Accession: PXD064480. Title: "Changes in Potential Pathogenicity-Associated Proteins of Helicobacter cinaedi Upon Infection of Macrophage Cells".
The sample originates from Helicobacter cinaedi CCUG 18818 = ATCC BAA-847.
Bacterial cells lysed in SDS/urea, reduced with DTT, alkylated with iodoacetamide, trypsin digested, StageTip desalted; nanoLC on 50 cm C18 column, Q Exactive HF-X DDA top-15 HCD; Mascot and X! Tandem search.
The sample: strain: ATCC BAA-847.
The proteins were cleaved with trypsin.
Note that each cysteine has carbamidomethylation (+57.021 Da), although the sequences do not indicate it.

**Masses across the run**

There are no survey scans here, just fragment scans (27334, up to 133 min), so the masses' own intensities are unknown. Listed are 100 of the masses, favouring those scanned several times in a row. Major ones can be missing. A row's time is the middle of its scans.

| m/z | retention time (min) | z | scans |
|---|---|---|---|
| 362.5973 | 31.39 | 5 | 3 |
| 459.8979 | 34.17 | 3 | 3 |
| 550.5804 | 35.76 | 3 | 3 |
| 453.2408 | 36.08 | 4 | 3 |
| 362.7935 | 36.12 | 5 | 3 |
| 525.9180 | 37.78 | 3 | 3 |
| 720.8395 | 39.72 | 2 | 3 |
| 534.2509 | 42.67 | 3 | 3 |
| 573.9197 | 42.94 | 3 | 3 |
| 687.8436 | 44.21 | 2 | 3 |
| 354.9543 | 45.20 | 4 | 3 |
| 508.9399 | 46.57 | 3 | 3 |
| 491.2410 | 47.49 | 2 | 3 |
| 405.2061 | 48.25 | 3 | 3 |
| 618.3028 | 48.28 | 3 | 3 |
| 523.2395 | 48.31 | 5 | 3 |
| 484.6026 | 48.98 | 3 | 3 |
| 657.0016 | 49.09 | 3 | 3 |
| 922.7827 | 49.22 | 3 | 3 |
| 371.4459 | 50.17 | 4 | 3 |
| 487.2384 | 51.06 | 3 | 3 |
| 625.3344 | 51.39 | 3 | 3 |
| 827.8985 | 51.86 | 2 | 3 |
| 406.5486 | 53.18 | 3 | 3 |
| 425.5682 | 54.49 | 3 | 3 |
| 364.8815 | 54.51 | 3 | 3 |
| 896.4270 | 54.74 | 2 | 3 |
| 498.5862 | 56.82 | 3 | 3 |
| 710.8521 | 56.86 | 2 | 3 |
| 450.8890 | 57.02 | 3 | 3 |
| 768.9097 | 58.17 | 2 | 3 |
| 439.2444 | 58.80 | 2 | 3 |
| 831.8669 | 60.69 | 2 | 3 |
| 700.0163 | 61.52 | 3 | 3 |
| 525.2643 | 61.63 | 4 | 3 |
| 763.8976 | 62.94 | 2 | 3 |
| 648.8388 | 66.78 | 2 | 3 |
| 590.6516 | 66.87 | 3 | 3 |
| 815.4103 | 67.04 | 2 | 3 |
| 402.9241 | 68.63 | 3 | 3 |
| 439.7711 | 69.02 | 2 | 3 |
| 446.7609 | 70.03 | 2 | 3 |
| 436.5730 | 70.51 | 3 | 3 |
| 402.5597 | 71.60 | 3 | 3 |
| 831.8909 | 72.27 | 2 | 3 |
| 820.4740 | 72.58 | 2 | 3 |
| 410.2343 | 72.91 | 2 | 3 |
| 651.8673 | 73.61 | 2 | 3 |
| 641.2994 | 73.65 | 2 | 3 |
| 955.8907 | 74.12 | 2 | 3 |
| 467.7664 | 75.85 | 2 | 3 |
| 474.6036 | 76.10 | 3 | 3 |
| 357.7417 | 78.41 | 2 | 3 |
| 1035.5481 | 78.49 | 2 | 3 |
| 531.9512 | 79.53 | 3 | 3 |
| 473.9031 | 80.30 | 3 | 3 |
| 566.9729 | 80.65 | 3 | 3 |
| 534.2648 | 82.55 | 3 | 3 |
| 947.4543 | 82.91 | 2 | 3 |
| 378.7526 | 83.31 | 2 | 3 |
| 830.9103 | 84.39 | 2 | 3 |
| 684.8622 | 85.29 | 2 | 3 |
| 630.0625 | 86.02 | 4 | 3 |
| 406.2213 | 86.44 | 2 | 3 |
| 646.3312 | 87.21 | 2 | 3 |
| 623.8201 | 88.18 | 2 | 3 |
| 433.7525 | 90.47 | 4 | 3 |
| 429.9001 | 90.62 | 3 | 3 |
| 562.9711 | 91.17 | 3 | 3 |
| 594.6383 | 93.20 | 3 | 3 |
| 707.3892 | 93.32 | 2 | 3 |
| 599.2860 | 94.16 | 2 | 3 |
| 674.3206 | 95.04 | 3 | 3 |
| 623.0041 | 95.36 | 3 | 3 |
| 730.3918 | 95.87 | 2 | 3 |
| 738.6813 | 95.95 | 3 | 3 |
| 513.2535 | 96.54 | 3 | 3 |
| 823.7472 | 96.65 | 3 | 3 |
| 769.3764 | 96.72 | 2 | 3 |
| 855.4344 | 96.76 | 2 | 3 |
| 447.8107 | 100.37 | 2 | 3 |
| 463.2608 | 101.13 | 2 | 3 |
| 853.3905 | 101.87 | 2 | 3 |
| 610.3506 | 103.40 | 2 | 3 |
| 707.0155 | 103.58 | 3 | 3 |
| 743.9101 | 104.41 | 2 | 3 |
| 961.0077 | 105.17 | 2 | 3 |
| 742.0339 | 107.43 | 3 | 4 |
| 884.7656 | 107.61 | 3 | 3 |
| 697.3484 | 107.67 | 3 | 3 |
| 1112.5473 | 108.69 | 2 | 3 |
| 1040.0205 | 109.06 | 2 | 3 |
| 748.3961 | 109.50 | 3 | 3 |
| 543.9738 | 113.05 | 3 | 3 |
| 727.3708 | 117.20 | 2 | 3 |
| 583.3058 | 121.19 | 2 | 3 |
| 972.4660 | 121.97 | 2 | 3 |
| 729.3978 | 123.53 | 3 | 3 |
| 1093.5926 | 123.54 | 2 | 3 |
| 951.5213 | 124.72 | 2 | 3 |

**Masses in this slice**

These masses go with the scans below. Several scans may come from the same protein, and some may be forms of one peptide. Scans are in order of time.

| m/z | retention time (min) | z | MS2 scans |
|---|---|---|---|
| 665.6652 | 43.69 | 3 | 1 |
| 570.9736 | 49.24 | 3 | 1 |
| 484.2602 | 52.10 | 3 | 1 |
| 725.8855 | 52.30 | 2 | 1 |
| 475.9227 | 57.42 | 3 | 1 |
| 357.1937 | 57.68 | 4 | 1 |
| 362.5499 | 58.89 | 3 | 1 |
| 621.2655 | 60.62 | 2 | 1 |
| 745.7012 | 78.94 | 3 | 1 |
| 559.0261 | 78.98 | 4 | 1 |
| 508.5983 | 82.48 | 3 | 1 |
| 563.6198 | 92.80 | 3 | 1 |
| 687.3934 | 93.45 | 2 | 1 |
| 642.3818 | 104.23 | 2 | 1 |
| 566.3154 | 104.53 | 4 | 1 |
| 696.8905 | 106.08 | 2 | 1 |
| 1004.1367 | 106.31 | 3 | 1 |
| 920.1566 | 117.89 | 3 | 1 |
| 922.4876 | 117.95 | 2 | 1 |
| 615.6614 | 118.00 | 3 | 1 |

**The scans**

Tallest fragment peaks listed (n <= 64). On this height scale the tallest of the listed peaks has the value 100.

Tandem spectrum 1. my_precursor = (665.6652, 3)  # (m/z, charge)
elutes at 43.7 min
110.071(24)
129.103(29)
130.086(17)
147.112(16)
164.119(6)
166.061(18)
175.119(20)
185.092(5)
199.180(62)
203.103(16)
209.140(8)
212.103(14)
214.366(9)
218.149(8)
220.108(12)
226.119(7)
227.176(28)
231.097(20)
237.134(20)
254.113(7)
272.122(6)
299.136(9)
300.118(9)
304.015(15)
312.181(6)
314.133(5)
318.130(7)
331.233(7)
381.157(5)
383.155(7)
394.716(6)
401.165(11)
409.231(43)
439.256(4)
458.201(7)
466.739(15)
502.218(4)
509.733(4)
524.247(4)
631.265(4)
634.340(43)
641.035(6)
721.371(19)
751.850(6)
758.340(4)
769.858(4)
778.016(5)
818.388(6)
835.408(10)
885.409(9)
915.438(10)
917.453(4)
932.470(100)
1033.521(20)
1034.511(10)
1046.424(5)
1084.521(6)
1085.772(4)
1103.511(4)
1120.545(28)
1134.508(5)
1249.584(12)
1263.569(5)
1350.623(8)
Putative peptide: ILTESTTESTPNSPQPHR (0.99)
From: Metalloprotease (HCBAA847_0581, A0AAI8MLK0)
Marked peaks: imm H at 110.071, y1 at 175.119, internal SP at 185.092, a2 at 199.180, internal TT at 203.103, internal PN at 212.103, internal PQ at 226.119, b2 at 227.176, internal TE at 231.097, internal PNS at 299.136, internal TES-H2O at 300.118, y2 at 312.181, internal TES at 318.130, y3 at 409.231, b4-H2O at 439.256, y8 2+ at 466.739, internal PNSPQ at 524.247, y5 at 634.340, y6 at 721.371, y14 2+ at 769.858, y7-NH3 at 818.388, y7 at 835.408, y8-NH3 at 915.438, y8 at 932.470, y9 at 1033.521, y10-NH3 at 1103.511, y10 at 1120.545, y11 at 1249.584, y12 at 1350.623

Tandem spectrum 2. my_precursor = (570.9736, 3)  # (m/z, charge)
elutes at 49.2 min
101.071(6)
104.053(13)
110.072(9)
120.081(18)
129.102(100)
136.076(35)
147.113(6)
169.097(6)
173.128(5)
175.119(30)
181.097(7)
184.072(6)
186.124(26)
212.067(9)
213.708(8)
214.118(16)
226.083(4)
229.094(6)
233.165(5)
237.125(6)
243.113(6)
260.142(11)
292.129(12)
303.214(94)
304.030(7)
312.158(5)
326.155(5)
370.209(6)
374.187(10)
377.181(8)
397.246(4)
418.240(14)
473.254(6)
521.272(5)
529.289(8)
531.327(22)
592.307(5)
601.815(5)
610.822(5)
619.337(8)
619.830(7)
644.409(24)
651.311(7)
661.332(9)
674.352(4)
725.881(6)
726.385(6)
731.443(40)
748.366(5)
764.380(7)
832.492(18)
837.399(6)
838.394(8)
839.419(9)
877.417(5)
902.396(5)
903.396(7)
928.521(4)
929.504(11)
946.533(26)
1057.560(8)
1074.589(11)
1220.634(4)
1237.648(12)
Putative peptide: MKNVYQNTSLLDKR isolated at M+1 (0.99)
From: ADP-dependent (S)-NAD(P)H-hydrate dehydratase (nnrD, A0AAI8MN23)
Marked peaks: imm Q at 101.071, imm M at 104.053, imm Y at 136.076, y1 at 175.119, internal NV-CO at 186.124, internal NV at 214.118, b2-NH3 at 243.113, b2 at 260.142, internal YQ at 292.129, y2 at 303.214, b3 at 374.187, internal NVY at 377.181, y3 at 418.240, b4 at 473.254, y9-NH3 2+ at 529.289, y4 at 531.327, y10-NH3 2+ at 610.822, y10 2+ at 619.337, y5 at 644.409, y12 2+ at 725.881, y12 2+ isotope at 726.385, y6 at 731.443, b6 at 764.380, y7 at 832.492, y8-H2O at 928.521, y8-NH3 at 929.504, y8 at 946.533, y9-NH3 at 1057.560, y9 at 1074.589, y10-NH3 at 1220.634, y10 at 1237.648

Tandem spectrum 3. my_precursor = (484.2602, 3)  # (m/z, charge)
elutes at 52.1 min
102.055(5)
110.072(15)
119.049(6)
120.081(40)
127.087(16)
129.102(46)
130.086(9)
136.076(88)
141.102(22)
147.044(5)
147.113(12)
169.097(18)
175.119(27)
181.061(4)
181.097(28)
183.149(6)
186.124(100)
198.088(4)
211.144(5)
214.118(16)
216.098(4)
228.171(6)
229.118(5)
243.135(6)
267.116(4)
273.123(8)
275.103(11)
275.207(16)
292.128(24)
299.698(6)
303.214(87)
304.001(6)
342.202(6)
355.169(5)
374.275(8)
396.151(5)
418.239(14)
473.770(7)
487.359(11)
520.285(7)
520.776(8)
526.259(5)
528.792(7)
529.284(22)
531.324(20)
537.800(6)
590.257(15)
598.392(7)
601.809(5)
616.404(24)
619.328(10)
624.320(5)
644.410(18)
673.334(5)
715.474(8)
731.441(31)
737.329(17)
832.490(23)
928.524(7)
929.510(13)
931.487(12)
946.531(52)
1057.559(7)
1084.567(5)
Putative peptide: NVYQNTSLLDKR (0.99)
From: ADP-dependent (S)-NAD(P)H-hydrate dehydratase (nnrD, A0AAI8MN23)
Marked peaks: imm Y at 136.076, y1 at 175.119, a2 at 186.124, internal NT-H2O at 198.088, b2 at 214.118, internal NT at 216.098, internal LD at 229.118, internal YQ at 292.128, y2 at 303.214, internal LLD at 342.202, y3 at 418.239, y8 2+ at 473.770, y9-H2O 2+ at 528.792, y9-NH3 2+ at 529.284, y4 at 531.324, y9 2+ at 537.800, y10 2+ at 619.328, y5 at 644.410, y6 at 731.441, y7 at 832.490, y8-H2O at 928.524, y8-NH3 at 929.510, y8 at 946.531, y9-NH3 at 1057.559
Apparently also in the isolation window: M(+15.99)NKAEFVELVKK (3+, m/z 484.60): y1 at 147.113, y2 at 275.207, y3 at 374.275, y4 at 487.359, b5 at 590.257, y5 at 616.404, y6 at 715.474, b6 at 737.329

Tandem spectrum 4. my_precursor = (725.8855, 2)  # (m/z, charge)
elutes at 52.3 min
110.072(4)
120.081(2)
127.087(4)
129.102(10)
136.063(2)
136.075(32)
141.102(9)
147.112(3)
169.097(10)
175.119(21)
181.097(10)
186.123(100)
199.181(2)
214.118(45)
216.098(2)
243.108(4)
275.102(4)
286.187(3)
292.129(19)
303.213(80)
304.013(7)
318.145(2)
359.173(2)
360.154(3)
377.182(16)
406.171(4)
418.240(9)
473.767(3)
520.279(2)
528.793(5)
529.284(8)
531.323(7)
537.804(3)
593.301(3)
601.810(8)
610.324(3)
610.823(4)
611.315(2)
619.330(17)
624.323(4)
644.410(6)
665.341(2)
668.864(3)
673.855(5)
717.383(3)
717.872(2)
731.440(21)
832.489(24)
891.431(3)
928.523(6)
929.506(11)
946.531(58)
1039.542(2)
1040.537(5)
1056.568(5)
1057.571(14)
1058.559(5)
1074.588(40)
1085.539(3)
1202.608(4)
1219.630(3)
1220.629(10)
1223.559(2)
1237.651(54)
The same neutral mass as scan 3, in a different charge state and at about the same time. Recurring here: that scan's y4, y5, y6, y7, y8, y8 2+, y9 2+ and y10 2+.
Putative peptide: NVYQNTSLLDKR (0.99)
From: ADP-dependent (S)-NAD(P)H-hydrate dehydratase (nnrD, A0AAI8MN23)
Marked peaks: imm Y at 136.075, y1 at 175.119, a2 at 186.123, b2 at 214.118, internal NT at 216.098, internal QN at 243.108, y2-NH3 at 286.187, internal YQ at 292.129, y2 at 303.213, b3-H2O at 359.173, b3-NH3 at 360.154, b3 at 377.182, internal YQN at 406.171, y3 at 418.240, y8 2+ at 473.767, y9-H2O 2+ at 528.793, y9-NH3 2+ at 529.284, y4 at 531.323, y9 2+ at 537.804, y10-H2O 2+ at 610.324, y10-NH3 2+ at 610.823, y10 2+ at 619.330, y5 at 644.410, y11 2+ at 668.864, y6 at 731.440, y7 at 832.489, y8-H2O at 928.523, y8-NH3 at 929.506, y8 at 946.531, y9-NH3 at 1057.571, y9 at 1074.588, y10-H2O at 1219.630, y10-NH3 at 1220.629, y10 at 1237.651

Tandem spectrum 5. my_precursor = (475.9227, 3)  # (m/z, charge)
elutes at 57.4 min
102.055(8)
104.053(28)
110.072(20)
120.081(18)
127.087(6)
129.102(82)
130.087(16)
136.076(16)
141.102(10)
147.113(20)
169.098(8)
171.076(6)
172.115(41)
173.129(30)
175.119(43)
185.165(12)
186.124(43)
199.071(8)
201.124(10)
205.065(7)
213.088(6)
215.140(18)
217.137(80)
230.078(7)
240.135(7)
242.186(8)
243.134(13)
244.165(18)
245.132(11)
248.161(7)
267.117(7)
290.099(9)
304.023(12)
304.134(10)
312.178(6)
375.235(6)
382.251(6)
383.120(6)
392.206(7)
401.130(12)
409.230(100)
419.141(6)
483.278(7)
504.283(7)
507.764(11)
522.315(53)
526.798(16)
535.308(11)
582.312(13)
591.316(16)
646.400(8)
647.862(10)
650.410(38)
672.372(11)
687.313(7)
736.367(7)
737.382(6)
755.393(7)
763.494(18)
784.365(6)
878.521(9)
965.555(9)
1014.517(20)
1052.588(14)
Putative peptide: MLESSDLKLPHR (0.99)
From: ADP-dependent (S)-NAD(P)H-hydrate dehydratase (nnrD, A0AAI8MN23)
Marked peaks: imm E at 102.055, imm M at 104.053, imm H at 110.072, y1 at 175.119, internal LE-CO at 215.140, a2 at 217.137, internal LK at 242.186, internal LE at 243.134, b2 at 245.132, internal SSD at 290.099, y2 at 312.178, y6 2+ at 382.251, y3-NH3 at 392.206, y3 at 409.230, internal ESSD at 419.141, y8 2+ at 483.278, y4 at 522.315, y9 2+ at 526.798, y10-H2O 2+ at 582.312, y10 2+ at 591.316, y11 2+ at 647.862, y5 at 650.410, y6 at 763.494, y7 at 878.521, y8 at 965.555, y9 at 1052.588

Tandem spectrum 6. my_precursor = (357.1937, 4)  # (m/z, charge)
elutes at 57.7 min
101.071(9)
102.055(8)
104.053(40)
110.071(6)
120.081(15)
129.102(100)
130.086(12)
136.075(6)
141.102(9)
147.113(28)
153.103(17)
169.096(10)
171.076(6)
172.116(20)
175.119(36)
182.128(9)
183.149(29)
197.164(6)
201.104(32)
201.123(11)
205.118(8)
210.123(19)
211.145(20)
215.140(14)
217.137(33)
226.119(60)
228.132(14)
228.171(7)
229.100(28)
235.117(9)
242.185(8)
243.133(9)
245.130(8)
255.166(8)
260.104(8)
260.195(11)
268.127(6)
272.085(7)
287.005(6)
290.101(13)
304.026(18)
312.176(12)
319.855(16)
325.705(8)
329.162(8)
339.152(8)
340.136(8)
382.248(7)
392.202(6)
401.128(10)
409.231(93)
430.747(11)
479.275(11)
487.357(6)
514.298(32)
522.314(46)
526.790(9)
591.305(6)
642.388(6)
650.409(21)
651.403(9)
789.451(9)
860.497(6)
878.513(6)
Same neutral mass as scan 5, at another charge and at about the same time. Recurring here: scan 5's y2, y3, y4, y5, y6 2+, y7, y9 2+ and y10 2+.
Putative peptide: MLESSDLKLPHR (0.99)
From: ADP-dependent (S)-NAD(P)H-hydrate dehydratase (nnrD, A0AAI8MN23)
Marked peaks: imm E at 102.055, imm M at 104.053, imm H at 110.071, y1 at 175.119, y3 2+ at 205.118, a2 at 217.137, b2 at 245.130, y6 3+ at 255.166, y2 at 312.176, y5 2+ at 325.705, y6 2+ at 382.248, y3-NH3 at 392.202, y3 at 409.231, y7-H2O 2+ at 430.747, y4 at 522.314, y9 2+ at 526.790, y10 2+ at 591.305, y5 at 650.409, y7-H2O at 860.497, y7 at 878.513

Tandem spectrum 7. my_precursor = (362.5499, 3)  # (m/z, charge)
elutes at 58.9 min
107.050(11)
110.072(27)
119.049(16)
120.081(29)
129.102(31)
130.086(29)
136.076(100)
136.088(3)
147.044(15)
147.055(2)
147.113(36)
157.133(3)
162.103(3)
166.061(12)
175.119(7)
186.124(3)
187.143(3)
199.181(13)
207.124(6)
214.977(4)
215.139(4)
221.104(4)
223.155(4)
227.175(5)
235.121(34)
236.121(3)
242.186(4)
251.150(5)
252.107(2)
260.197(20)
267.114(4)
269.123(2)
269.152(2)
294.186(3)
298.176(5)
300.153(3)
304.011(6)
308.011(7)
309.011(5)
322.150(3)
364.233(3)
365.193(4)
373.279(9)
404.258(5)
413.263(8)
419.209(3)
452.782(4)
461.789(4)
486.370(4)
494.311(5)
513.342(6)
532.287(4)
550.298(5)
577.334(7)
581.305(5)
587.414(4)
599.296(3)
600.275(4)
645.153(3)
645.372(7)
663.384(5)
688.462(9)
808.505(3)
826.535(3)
Putative peptide: YPHTTLLLK (0.99)
From: ADP-dependent (S)-NAD(P)H-hydrate dehydratase (nnrD, A0AAI8MN23)
Marked peaks: imm H at 110.072, y1-H2O at 129.102, y1-NH3 at 130.086, imm Y at 136.076, y1 at 147.113, y3 2+ at 187.143, internal LL-CO at 199.181, internal PH-CO at 207.124, internal TL at 215.139, internal LL at 227.175, internal PH at 235.121, y2-H2O at 242.186, y2 at 260.197, y3 at 373.279, y7-H2O 2+ at 404.258, y7 2+ at 413.263, y8-H2O 2+ at 452.782, y8 2+ at 461.789, y4 at 486.370, internal PHTTL at 550.298, y5 at 587.414, b5 at 600.275, internal PHTTLL at 663.384, y6 at 688.462

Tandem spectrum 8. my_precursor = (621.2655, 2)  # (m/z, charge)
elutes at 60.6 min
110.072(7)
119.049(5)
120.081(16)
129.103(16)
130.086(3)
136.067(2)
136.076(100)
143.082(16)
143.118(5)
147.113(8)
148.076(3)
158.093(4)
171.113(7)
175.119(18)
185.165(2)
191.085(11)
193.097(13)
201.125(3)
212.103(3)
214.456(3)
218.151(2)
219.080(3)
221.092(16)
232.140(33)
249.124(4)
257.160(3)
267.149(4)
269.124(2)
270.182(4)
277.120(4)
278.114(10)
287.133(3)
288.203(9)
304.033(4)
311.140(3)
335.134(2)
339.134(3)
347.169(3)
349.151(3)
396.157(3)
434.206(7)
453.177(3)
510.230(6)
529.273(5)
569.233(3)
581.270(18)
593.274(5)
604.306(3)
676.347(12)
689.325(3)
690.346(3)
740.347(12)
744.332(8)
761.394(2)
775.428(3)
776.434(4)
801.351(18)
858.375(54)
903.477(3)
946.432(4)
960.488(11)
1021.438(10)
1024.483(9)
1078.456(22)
Putative peptide: YGYGGYAYDGR (0.99)
From: Methyltransferase domain protein (HCBAA847_1229, A0AAI8MMU3)
Marked peaks: imm Y at 136.076, y1-NH3 at 158.093, y1 at 175.119, a2 at 193.097, b2 at 221.092, y2 at 232.140, internal GYG at 278.114, internal GYGG at 335.134, y3 at 347.169, internal GGYA at 349.151, y4 at 510.230, y5 at 581.270, y6 at 744.332, y7 at 801.351, y8 at 858.375, y9 at 1021.438, y10 at 1078.456

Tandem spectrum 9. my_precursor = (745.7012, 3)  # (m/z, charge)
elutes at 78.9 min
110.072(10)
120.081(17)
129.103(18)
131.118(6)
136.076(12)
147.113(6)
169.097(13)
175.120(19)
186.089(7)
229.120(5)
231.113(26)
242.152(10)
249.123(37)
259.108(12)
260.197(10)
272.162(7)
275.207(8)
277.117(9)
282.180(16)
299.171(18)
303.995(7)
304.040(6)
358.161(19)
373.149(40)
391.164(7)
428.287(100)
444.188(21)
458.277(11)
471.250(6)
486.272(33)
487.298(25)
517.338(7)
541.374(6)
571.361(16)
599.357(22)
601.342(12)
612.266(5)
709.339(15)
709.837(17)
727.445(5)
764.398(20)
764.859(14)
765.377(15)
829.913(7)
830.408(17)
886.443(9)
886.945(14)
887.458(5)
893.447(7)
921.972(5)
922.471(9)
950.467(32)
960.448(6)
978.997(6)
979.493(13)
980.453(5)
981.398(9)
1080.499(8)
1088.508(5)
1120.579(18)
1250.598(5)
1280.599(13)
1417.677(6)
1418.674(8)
Putative peptide: EFNALLQHCGLGEYNPSKR isolated at M+2 (0.99)
From: ADP-dependent (S)-NAD(P)H-hydrate dehydratase (nnrD, A0AAI8MN23)
Marked peaks: imm H at 110.072, imm F at 120.081, imm Y at 136.076, y1 at 175.120, internal NA at 186.089, internal LQ at 242.152, a2 at 249.123, b2-H2O at 259.108, b2 at 277.117, internal NAL at 299.171, b3-H2O at 373.149, b3 at 391.164, b4-H2O at 444.188, y4 at 487.298, y5 at 601.342, y12 2+ at 709.339, y12 2+ isotope at 709.837, y6 at 764.398, y13-NH3 2+ at 764.859, y14 2+ at 829.913, y14 2+ isotope at 830.408, y15 2+ at 886.443, y15 2+ isotope at 886.945, y7 at 893.447, y16 2+ at 921.972, y16 2+ isotope at 922.471, y8 at 950.467, y17 2+ at 978.997, y17 2+ isotope at 979.493, y10 at 1120.579, y11 at 1280.599, y12 at 1417.677, y12 isotope at 1418.674

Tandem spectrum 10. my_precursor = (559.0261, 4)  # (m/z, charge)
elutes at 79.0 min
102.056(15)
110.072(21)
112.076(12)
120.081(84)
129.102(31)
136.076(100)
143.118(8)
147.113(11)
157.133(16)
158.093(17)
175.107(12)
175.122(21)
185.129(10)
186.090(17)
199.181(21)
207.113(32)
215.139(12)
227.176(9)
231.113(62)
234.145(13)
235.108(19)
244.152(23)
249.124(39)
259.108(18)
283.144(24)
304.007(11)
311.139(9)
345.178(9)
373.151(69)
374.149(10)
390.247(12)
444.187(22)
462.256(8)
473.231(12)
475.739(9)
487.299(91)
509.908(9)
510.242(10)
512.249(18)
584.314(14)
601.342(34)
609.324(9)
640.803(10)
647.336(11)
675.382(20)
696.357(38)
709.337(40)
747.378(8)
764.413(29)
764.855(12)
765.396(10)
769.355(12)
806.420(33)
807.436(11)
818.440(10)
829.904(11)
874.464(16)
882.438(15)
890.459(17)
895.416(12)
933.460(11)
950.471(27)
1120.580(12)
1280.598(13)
Putative peptide: EFNALLQHCGLGEYNPSKR (0.99)
From: ADP-dependent (S)-NAD(P)H-hydrate dehydratase (nnrD, A0AAI8MN23)
Marked peaks: a1 at 102.056, imm H at 110.072, imm F at 120.081, imm Y at 136.076, internal AL-CO at 157.133, y1-NH3 at 158.093, y1 at 175.122, internal AL at 185.129, internal NA at 186.090, internal LL-CO at 199.181, internal LL at 227.176, y4 2+ at 244.152, a2 at 249.124, b2-H2O at 259.108, b3-H2O at 373.151, y3 at 390.247, b4-H2O at 444.187, y12 3+ at 473.231, y8 2+ at 475.739, y4 at 487.299, y5-NH3 at 584.314, y5 at 601.342, y11 2+ at 640.803, y12 2+ at 709.337, y6-NH3 at 747.378, y6 at 764.413, y13-NH3 2+ at 764.855, y14 2+ at 829.904, y8-NH3 at 933.460, y8 at 950.471, y10 at 1120.580, y11 at 1280.598

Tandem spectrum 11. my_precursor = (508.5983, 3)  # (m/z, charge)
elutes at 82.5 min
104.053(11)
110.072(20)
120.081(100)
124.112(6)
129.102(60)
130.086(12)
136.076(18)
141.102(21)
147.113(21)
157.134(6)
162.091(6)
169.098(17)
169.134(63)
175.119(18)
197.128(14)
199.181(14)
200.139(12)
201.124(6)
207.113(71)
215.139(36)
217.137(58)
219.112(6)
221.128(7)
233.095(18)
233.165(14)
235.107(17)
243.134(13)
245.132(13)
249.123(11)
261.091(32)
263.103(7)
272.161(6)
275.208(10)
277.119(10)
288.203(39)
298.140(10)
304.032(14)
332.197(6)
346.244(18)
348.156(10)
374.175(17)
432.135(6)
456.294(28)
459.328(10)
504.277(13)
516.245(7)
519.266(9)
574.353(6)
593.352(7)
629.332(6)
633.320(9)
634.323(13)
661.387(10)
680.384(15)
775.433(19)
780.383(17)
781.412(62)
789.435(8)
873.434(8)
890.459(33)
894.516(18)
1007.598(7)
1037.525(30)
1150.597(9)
Putative peptide: none found

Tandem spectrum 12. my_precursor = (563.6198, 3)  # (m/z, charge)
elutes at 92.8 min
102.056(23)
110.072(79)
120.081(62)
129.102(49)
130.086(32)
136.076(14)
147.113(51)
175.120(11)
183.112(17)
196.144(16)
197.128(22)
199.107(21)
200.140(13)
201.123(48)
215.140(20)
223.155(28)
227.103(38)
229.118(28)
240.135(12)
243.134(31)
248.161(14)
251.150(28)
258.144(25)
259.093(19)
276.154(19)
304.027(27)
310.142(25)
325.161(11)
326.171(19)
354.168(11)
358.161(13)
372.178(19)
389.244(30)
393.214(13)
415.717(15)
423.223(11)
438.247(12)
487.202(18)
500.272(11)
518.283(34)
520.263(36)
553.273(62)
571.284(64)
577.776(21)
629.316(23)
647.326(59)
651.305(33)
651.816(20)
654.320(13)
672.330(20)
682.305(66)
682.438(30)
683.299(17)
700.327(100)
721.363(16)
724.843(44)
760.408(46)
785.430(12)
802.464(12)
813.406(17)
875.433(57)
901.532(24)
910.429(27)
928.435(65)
Putative peptide: none found

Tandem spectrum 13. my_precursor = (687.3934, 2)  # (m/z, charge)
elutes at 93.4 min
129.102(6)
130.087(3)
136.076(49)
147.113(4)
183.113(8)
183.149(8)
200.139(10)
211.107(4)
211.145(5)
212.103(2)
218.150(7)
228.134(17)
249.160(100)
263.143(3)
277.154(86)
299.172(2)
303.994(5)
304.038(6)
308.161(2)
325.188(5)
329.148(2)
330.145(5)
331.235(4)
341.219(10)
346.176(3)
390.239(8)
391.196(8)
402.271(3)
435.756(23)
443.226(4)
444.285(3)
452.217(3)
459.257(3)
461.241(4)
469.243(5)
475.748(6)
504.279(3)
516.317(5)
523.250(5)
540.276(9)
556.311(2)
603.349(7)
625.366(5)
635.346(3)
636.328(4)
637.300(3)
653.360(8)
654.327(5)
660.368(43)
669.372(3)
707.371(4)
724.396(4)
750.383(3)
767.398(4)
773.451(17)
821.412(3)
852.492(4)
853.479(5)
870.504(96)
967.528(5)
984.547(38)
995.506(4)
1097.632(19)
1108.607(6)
Putative peptide: IYINPLGSNALAK (0.99)
From: ADP-dependent (S)-NAD(P)H-hydrate dehydratase (nnrD, A0AAI8MN23)
Marked peaks: y1-H2O at 129.102, y1-NH3 at 130.087, imm Y at 136.076, y1 at 147.113, internal PL-CO at 183.149, y2-H2O at 200.139, internal PL at 211.145, internal NP at 212.103, y2 at 218.150, internal IN at 228.134, a2 at 249.160, b2 at 277.154, internal NAL at 299.172, internal INP at 325.188, y3 at 331.235, b3 at 390.239, internal YIN at 391.196, y4 at 402.271, y9 2+ at 435.756, internal PLGSN at 469.243, b4 at 504.279, y5 at 516.317, internal PLGSNA at 540.276, y6 at 603.349, y7 at 660.368, y8 at 773.451, y9-H2O at 852.492, y9-NH3 at 853.479, y9 at 870.504, y10-NH3 at 967.528, y10 at 984.547, y11 at 1097.632

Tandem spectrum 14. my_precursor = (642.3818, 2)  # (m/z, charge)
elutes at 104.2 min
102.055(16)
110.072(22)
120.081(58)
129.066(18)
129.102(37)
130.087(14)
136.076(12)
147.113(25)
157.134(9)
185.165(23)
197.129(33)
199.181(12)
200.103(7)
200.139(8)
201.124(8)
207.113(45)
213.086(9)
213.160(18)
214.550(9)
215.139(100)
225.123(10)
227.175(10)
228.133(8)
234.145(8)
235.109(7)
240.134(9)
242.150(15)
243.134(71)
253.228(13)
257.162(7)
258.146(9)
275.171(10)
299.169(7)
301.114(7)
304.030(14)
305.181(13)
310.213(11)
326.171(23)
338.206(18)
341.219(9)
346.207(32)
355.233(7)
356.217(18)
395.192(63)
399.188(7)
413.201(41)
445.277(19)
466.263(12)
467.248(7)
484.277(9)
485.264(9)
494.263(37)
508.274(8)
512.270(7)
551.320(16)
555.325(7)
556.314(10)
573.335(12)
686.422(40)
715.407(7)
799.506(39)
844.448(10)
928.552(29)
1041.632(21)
Putative peptide: EIIEILQVAQK (0.99)
From: ADP-dependent (S)-NAD(P)H-hydrate dehydratase (nnrD, A0AAI8MN23)
Marked peaks: a1 at 102.055, y1-H2O at 129.102, y1-NH3 at 130.087, y1 at 147.113, internal II-CO at 199.181, internal AQ at 200.103, internal QV-CO at 200.139, a2 at 215.139, b2-H2O at 225.123, internal II at 227.175, internal QV at 228.133, internal LQ at 242.150, b2 at 243.134, y2-H2O at 257.162, y2-NH3 at 258.146, y2 at 275.171, internal QVA at 299.169, b3-H2O at 338.206, internal LQV at 341.219, y3 at 346.207, internal ILQ at 355.233, b3 at 356.217, y4 at 445.277, b4-H2O at 467.248, internal EILQ at 484.277, b4 at 485.264, y5-NH3 at 556.314, y5 at 573.335, y6 at 686.422, y7 at 799.506, y8 at 928.552, y9 at 1041.632

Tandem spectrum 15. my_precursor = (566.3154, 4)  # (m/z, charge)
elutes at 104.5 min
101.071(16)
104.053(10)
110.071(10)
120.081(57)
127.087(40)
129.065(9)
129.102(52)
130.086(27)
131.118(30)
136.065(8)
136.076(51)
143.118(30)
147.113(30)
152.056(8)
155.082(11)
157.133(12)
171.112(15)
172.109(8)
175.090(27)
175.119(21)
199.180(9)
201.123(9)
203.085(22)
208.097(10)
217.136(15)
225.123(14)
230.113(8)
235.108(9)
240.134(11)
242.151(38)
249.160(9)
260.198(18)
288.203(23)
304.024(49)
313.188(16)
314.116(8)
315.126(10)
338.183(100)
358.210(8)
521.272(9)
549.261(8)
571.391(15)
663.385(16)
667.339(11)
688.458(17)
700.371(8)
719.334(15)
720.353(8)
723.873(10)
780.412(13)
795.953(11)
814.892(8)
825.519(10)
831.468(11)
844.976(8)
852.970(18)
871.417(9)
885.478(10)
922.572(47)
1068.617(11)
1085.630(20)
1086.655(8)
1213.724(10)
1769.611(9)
Putative peptide: IQAMLDFTQKYPHTTLLLK isolated at M+1 (0.99)
From: ADP-dependent (S)-NAD(P)H-hydrate dehydratase (nnrD, A0AAI8MN23)
Marked peaks: imm Q at 101.071, imm M at 104.053, imm H at 110.071, imm F at 120.081, y1-H2O at 129.102, y1-NH3 at 130.086, imm Y at 136.076, y1 at 147.113, b2-NH3 at 225.123, b2 at 242.151, y2 at 260.198, b3 at 313.188, internal TQK at 358.210, internal TQKY at 521.272, internal PHTTLL at 663.385, y6 at 688.458, y7 at 825.519, y14 2+ at 852.970, y8 at 922.572, y9-NH3 at 1068.617, y9 at 1085.630, y10 at 1213.724

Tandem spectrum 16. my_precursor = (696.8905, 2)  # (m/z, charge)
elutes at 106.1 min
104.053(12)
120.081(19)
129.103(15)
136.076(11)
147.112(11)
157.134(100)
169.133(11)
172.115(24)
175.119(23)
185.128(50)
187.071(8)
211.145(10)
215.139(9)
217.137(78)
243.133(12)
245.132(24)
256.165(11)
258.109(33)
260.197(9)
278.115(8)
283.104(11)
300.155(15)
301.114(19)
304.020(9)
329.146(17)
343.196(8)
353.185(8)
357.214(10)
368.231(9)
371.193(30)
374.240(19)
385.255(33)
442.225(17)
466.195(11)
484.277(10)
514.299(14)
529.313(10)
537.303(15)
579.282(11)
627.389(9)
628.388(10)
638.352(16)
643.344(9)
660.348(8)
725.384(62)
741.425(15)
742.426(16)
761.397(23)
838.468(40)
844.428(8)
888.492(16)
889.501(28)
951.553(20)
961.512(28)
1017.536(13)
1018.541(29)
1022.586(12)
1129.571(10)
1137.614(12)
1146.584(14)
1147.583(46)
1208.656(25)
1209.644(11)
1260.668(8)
Putative peptide: AIADALISTYNLK (0.99)
From: Methyltransferase domain protein (HCBAA847_1229, A0AAI8MMU3)
Marked peaks: y1-H2O at 129.103, imm Y at 136.076, y1 at 147.112, a2 at 157.134, b2 at 185.128, b3 at 256.165, internal ADA at 258.109, y2 at 260.197, internal IAD at 300.155, a4 at 343.196, b4-H2O at 353.185, y3-NH3 at 357.214, b4 at 371.193, y3 at 374.240, b5 at 442.225, internal STYN at 466.195, y4 at 537.303, y5 at 638.352, y6 at 725.384, y7 at 838.468, y8 at 951.553, y9 at 1022.586, y10 at 1137.614, y11 at 1208.656
Apparently also in the isolation window: MLEEFNIEPIR (2+, m/z 695.86): y1 at 175.119, b2 at 245.132, y3 at 385.255, y4 at 514.299, y6 at 741.425, y7 at 888.492, y8 at 1017.536, y9 at 1146.584

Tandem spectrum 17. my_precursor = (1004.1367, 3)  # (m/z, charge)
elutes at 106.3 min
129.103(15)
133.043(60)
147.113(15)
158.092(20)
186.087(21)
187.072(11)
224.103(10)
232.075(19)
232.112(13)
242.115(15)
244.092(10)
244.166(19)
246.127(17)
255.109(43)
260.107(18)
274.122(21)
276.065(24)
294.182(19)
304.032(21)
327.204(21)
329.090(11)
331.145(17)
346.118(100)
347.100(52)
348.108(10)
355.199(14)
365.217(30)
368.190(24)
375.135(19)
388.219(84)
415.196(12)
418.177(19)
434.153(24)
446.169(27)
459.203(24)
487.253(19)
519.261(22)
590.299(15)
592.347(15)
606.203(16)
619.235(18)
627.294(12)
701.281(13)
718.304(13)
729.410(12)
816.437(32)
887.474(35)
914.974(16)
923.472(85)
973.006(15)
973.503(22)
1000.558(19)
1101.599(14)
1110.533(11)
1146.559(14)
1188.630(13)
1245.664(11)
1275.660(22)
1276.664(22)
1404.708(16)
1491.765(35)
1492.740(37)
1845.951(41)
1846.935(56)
Putative peptide: NACLCVACDVPSGLSESSTLASHNIAFK isolated at M+2 (0.99)
From: ADP-dependent (S)-NAD(P)H-hydrate dehydratase (nnrD, A0AAI8MN23)
Marked peaks: y1-H2O at 129.103, imm C(cam) at 133.043, y1 at 147.113, a2 at 158.092, b2 at 186.087, internal PSG-H2O at 224.103, internal AC at 232.075, internal CV-CO at 232.112, internal PSG at 242.115, internal CL-CO at 246.127, internal CV at 260.107, internal CL at 274.122, internal CD at 276.065, y2 at 294.182, b3-NH3 at 329.090, internal CVA at 331.145, b3 at 346.118, internal ACD at 347.100, internal PSGL at 355.199, y3 at 365.217, internal CDV at 375.135, internal CLC at 434.153, internal VACD at 446.169, b4 at 459.203, y5 at 592.347, b5 at 619.235, b6-NH3 at 701.281, b6 at 718.304, y6 at 729.410, y7 at 816.437, y8 at 887.474, y18 2+ at 923.472, y19 2+ at 973.006, y19 2+ isotope at 973.503, y9 at 1000.558, y10 at 1101.599, y21 2+ at 1110.533, y11 at 1188.630, y12 at 1275.660, y12 isotope at 1276.664, y13 at 1404.708, y14 at 1491.765, y18 at 1845.951

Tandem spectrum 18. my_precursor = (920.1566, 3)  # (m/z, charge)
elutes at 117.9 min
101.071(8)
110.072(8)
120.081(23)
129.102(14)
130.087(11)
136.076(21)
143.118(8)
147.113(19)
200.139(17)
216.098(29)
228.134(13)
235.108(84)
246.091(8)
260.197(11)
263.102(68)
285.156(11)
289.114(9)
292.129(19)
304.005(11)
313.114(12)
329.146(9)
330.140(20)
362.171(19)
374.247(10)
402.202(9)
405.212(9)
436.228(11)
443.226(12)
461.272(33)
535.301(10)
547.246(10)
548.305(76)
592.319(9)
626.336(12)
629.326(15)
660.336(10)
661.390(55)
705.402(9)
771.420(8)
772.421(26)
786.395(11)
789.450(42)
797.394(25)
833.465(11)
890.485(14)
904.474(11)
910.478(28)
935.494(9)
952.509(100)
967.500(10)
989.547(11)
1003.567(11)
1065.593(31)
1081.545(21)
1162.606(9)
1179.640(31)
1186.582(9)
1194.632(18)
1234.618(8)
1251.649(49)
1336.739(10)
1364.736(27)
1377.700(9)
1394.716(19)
Putative peptide: DFVGQIHIGNLGISQNLYQISSNIK (0.99)
From: ADP-dependent (S)-NAD(P)H-hydrate dehydratase (nnrD, A0AAI8MN23)
Marked peaks: imm Q at 101.071, imm H at 110.072, imm F at 120.081, y1-H2O at 129.102, y1-NH3 at 130.087, imm Y at 136.076, y1 at 147.113, internal NL-CO at 200.139, internal SQ at 216.098, internal NL at 228.134, a2 at 235.108, y2 at 260.197, b2 at 263.102, internal VGQ at 285.156, internal SSN at 289.114, internal YQ at 292.129, internal SQN at 330.140, b3 at 362.171, internal ISSN at 402.202, internal LYQ at 405.212, internal GQIH at 436.228, internal ISQN at 443.226, y4 at 461.272, b5 at 547.246, y5 at 548.305, b12 2+ at 626.336, b6 at 660.336, y6 at 661.390, y7-NH3 at 772.421, y7 at 789.450, b7 at 797.394, b8 at 910.478, y8-NH3 at 935.494, y8 at 952.509, b9 at 967.500, y9 at 1065.593, b10 at 1081.545, y10-NH3 at 1162.606, y10 at 1179.640, b11 at 1194.632, b12-NH3 at 1234.618, b12 at 1251.649, a13 at 1336.739, b13 at 1364.736, y12-NH3 at 1377.700, y12 at 1394.716

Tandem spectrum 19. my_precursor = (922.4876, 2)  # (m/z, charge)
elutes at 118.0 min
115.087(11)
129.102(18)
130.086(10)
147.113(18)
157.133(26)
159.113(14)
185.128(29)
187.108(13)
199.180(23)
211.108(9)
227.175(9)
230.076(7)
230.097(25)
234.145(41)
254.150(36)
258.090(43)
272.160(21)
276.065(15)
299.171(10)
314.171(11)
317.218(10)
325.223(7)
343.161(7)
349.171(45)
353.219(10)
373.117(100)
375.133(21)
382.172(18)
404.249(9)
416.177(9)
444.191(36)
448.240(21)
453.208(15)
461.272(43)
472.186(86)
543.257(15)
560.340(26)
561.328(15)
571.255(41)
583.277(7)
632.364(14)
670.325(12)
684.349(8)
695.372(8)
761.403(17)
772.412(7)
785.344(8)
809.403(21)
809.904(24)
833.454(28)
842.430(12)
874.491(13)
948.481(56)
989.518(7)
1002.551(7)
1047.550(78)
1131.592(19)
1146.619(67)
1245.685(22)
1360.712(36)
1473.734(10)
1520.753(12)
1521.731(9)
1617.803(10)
Putative peptide: ILPCDVVVDCIVGSGLK (0.99)
From: ADP-dependent (S)-NAD(P)H-hydrate dehydratase (nnrD, A0AAI8MN23)
Marked peaks: y1-H2O at 129.102, y1-NH3 at 130.086, y1 at 147.113, a2 at 199.180, b2 at 227.175, internal DVV at 314.171, y3 at 317.218, internal PCD at 373.117, internal CDV at 375.133, y4 at 404.249, y5 at 461.272, internal PCDV at 472.186, y6 at 560.340, internal PCDVV at 571.255, internal PCDVVV at 670.325, y15 2+ at 809.403, y15 2+ isotope at 809.904, y8 at 833.454, y9 at 948.481, y10 at 1047.550, y11 at 1146.619, y12 at 1245.685, y13 at 1360.712, y14 at 1520.753, y15 at 1617.803

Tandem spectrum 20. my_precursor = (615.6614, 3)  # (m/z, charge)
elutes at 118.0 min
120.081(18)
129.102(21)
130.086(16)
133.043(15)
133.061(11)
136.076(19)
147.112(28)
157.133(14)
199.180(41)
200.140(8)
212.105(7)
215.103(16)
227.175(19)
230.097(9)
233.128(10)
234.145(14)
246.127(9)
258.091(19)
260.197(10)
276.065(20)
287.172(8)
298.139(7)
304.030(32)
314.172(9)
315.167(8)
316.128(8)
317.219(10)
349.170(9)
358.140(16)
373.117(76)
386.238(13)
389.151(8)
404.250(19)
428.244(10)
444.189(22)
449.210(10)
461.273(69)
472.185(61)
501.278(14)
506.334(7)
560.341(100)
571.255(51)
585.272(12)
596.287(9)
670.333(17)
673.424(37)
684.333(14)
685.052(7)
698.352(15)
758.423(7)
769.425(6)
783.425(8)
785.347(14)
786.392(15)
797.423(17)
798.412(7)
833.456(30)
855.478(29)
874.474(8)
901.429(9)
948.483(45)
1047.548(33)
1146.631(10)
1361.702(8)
Putative peptide: ILPCDVVVDCIVGSGLK isolated at M+1 (0.99)
From: ADP-dependent (S)-NAD(P)H-hydrate dehydratase (nnrD, A0AAI8MN23)
Marked peaks: y1-H2O at 129.102, y1-NH3 at 130.086, imm C(cam) at 133.043, y1 at 147.112, a2 at 199.180, internal DV at 215.103, b2 at 227.175, internal PC-CO at 230.097, internal PC at 258.091, y2 at 260.197, internal CD at 276.065, internal DVV at 314.172, internal GSGL at 315.167, y3 at 317.219, internal PCD at 373.117, y4-H2O at 386.238, internal DCI at 389.151, y4 at 404.250, y5 at 461.273, internal PCDV at 472.185, y6 at 560.341, internal PCDVV at 571.255, y7 at 673.424, b6 at 698.352, a7 at 769.425, b7 at 797.423, y8 at 833.456, y9 at 948.483, y10 at 1047.548, y11 at 1146.631

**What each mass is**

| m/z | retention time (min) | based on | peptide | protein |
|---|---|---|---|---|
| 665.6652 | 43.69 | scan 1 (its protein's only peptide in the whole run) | ILTESTTESTPNSPQPHR | Metalloprotease (A0AAI8MLK0) (rests on one peptide) |
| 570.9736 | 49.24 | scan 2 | MKNVYQNTSLLDKR isolated at M+1 | nnrD |
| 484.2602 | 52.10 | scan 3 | NVYQNTSLLDKR | nnrD |
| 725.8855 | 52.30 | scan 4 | NVYQNTSLLDKR | nnrD |
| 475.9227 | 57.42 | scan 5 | MLESSDLKLPHR | nnrD |
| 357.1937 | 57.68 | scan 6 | MLESSDLKLPHR | nnrD |
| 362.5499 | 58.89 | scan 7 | YPHTTLLLK | nnrD |
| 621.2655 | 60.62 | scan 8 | YGYGGYAYDGR | Methyltransferase domain protein (A0AAI8MMU3) |
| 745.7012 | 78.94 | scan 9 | EFNALLQHCGLGEYNPSKR isolated at M+2 | nnrD |
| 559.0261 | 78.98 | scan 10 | EFNALLQHCGLGEYNPSKR | nnrD |
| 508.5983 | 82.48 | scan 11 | unassigned | - |
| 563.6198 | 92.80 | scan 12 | unassigned | - |
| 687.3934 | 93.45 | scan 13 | IYINPLGSNALAK | nnrD |
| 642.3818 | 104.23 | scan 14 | EIIEILQVAQK | nnrD |
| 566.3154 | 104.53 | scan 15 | IQAMLDFTQKYPHTTLLLK isolated at M+1 | nnrD |
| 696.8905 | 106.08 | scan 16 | AIADALISTYNLK | Methyltransferase domain protein (A0AAI8MMU3) |
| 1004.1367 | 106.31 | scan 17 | NACLCVACDVPSGLSESSTLASHNIAFK isolated at M+2 | nnrD |
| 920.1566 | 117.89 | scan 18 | DFVGQIHIGNLGISQNLYQISSNIK | nnrD |
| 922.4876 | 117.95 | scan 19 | ILPCDVVVDCIVGSGLK | nnrD |
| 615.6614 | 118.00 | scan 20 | ILPCDVVVDCIVGSGLK isolated at M+1 | nnrD |

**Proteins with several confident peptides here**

- Scans 2, 3, 4, 5, 6, 7, 9, 10, 13, 14, 15, 17, 18, 19 and 20: 11 peptides of ADP-dependent (S)-NAD(P)H-hydrate dehydratase (nnrD, A0AAI8MN23). These scans cover residues 1-14, 105-121, 127-165, 186-222, 360-397 and 409-421 of its 482 residues.
- Scans 8 and 16: 2 peptides of Methyltransferase domain protein (HCBAA847_1229, A0AAI8MMU3). These scans cover residues 48-58 and 61-73 of its 219 residues.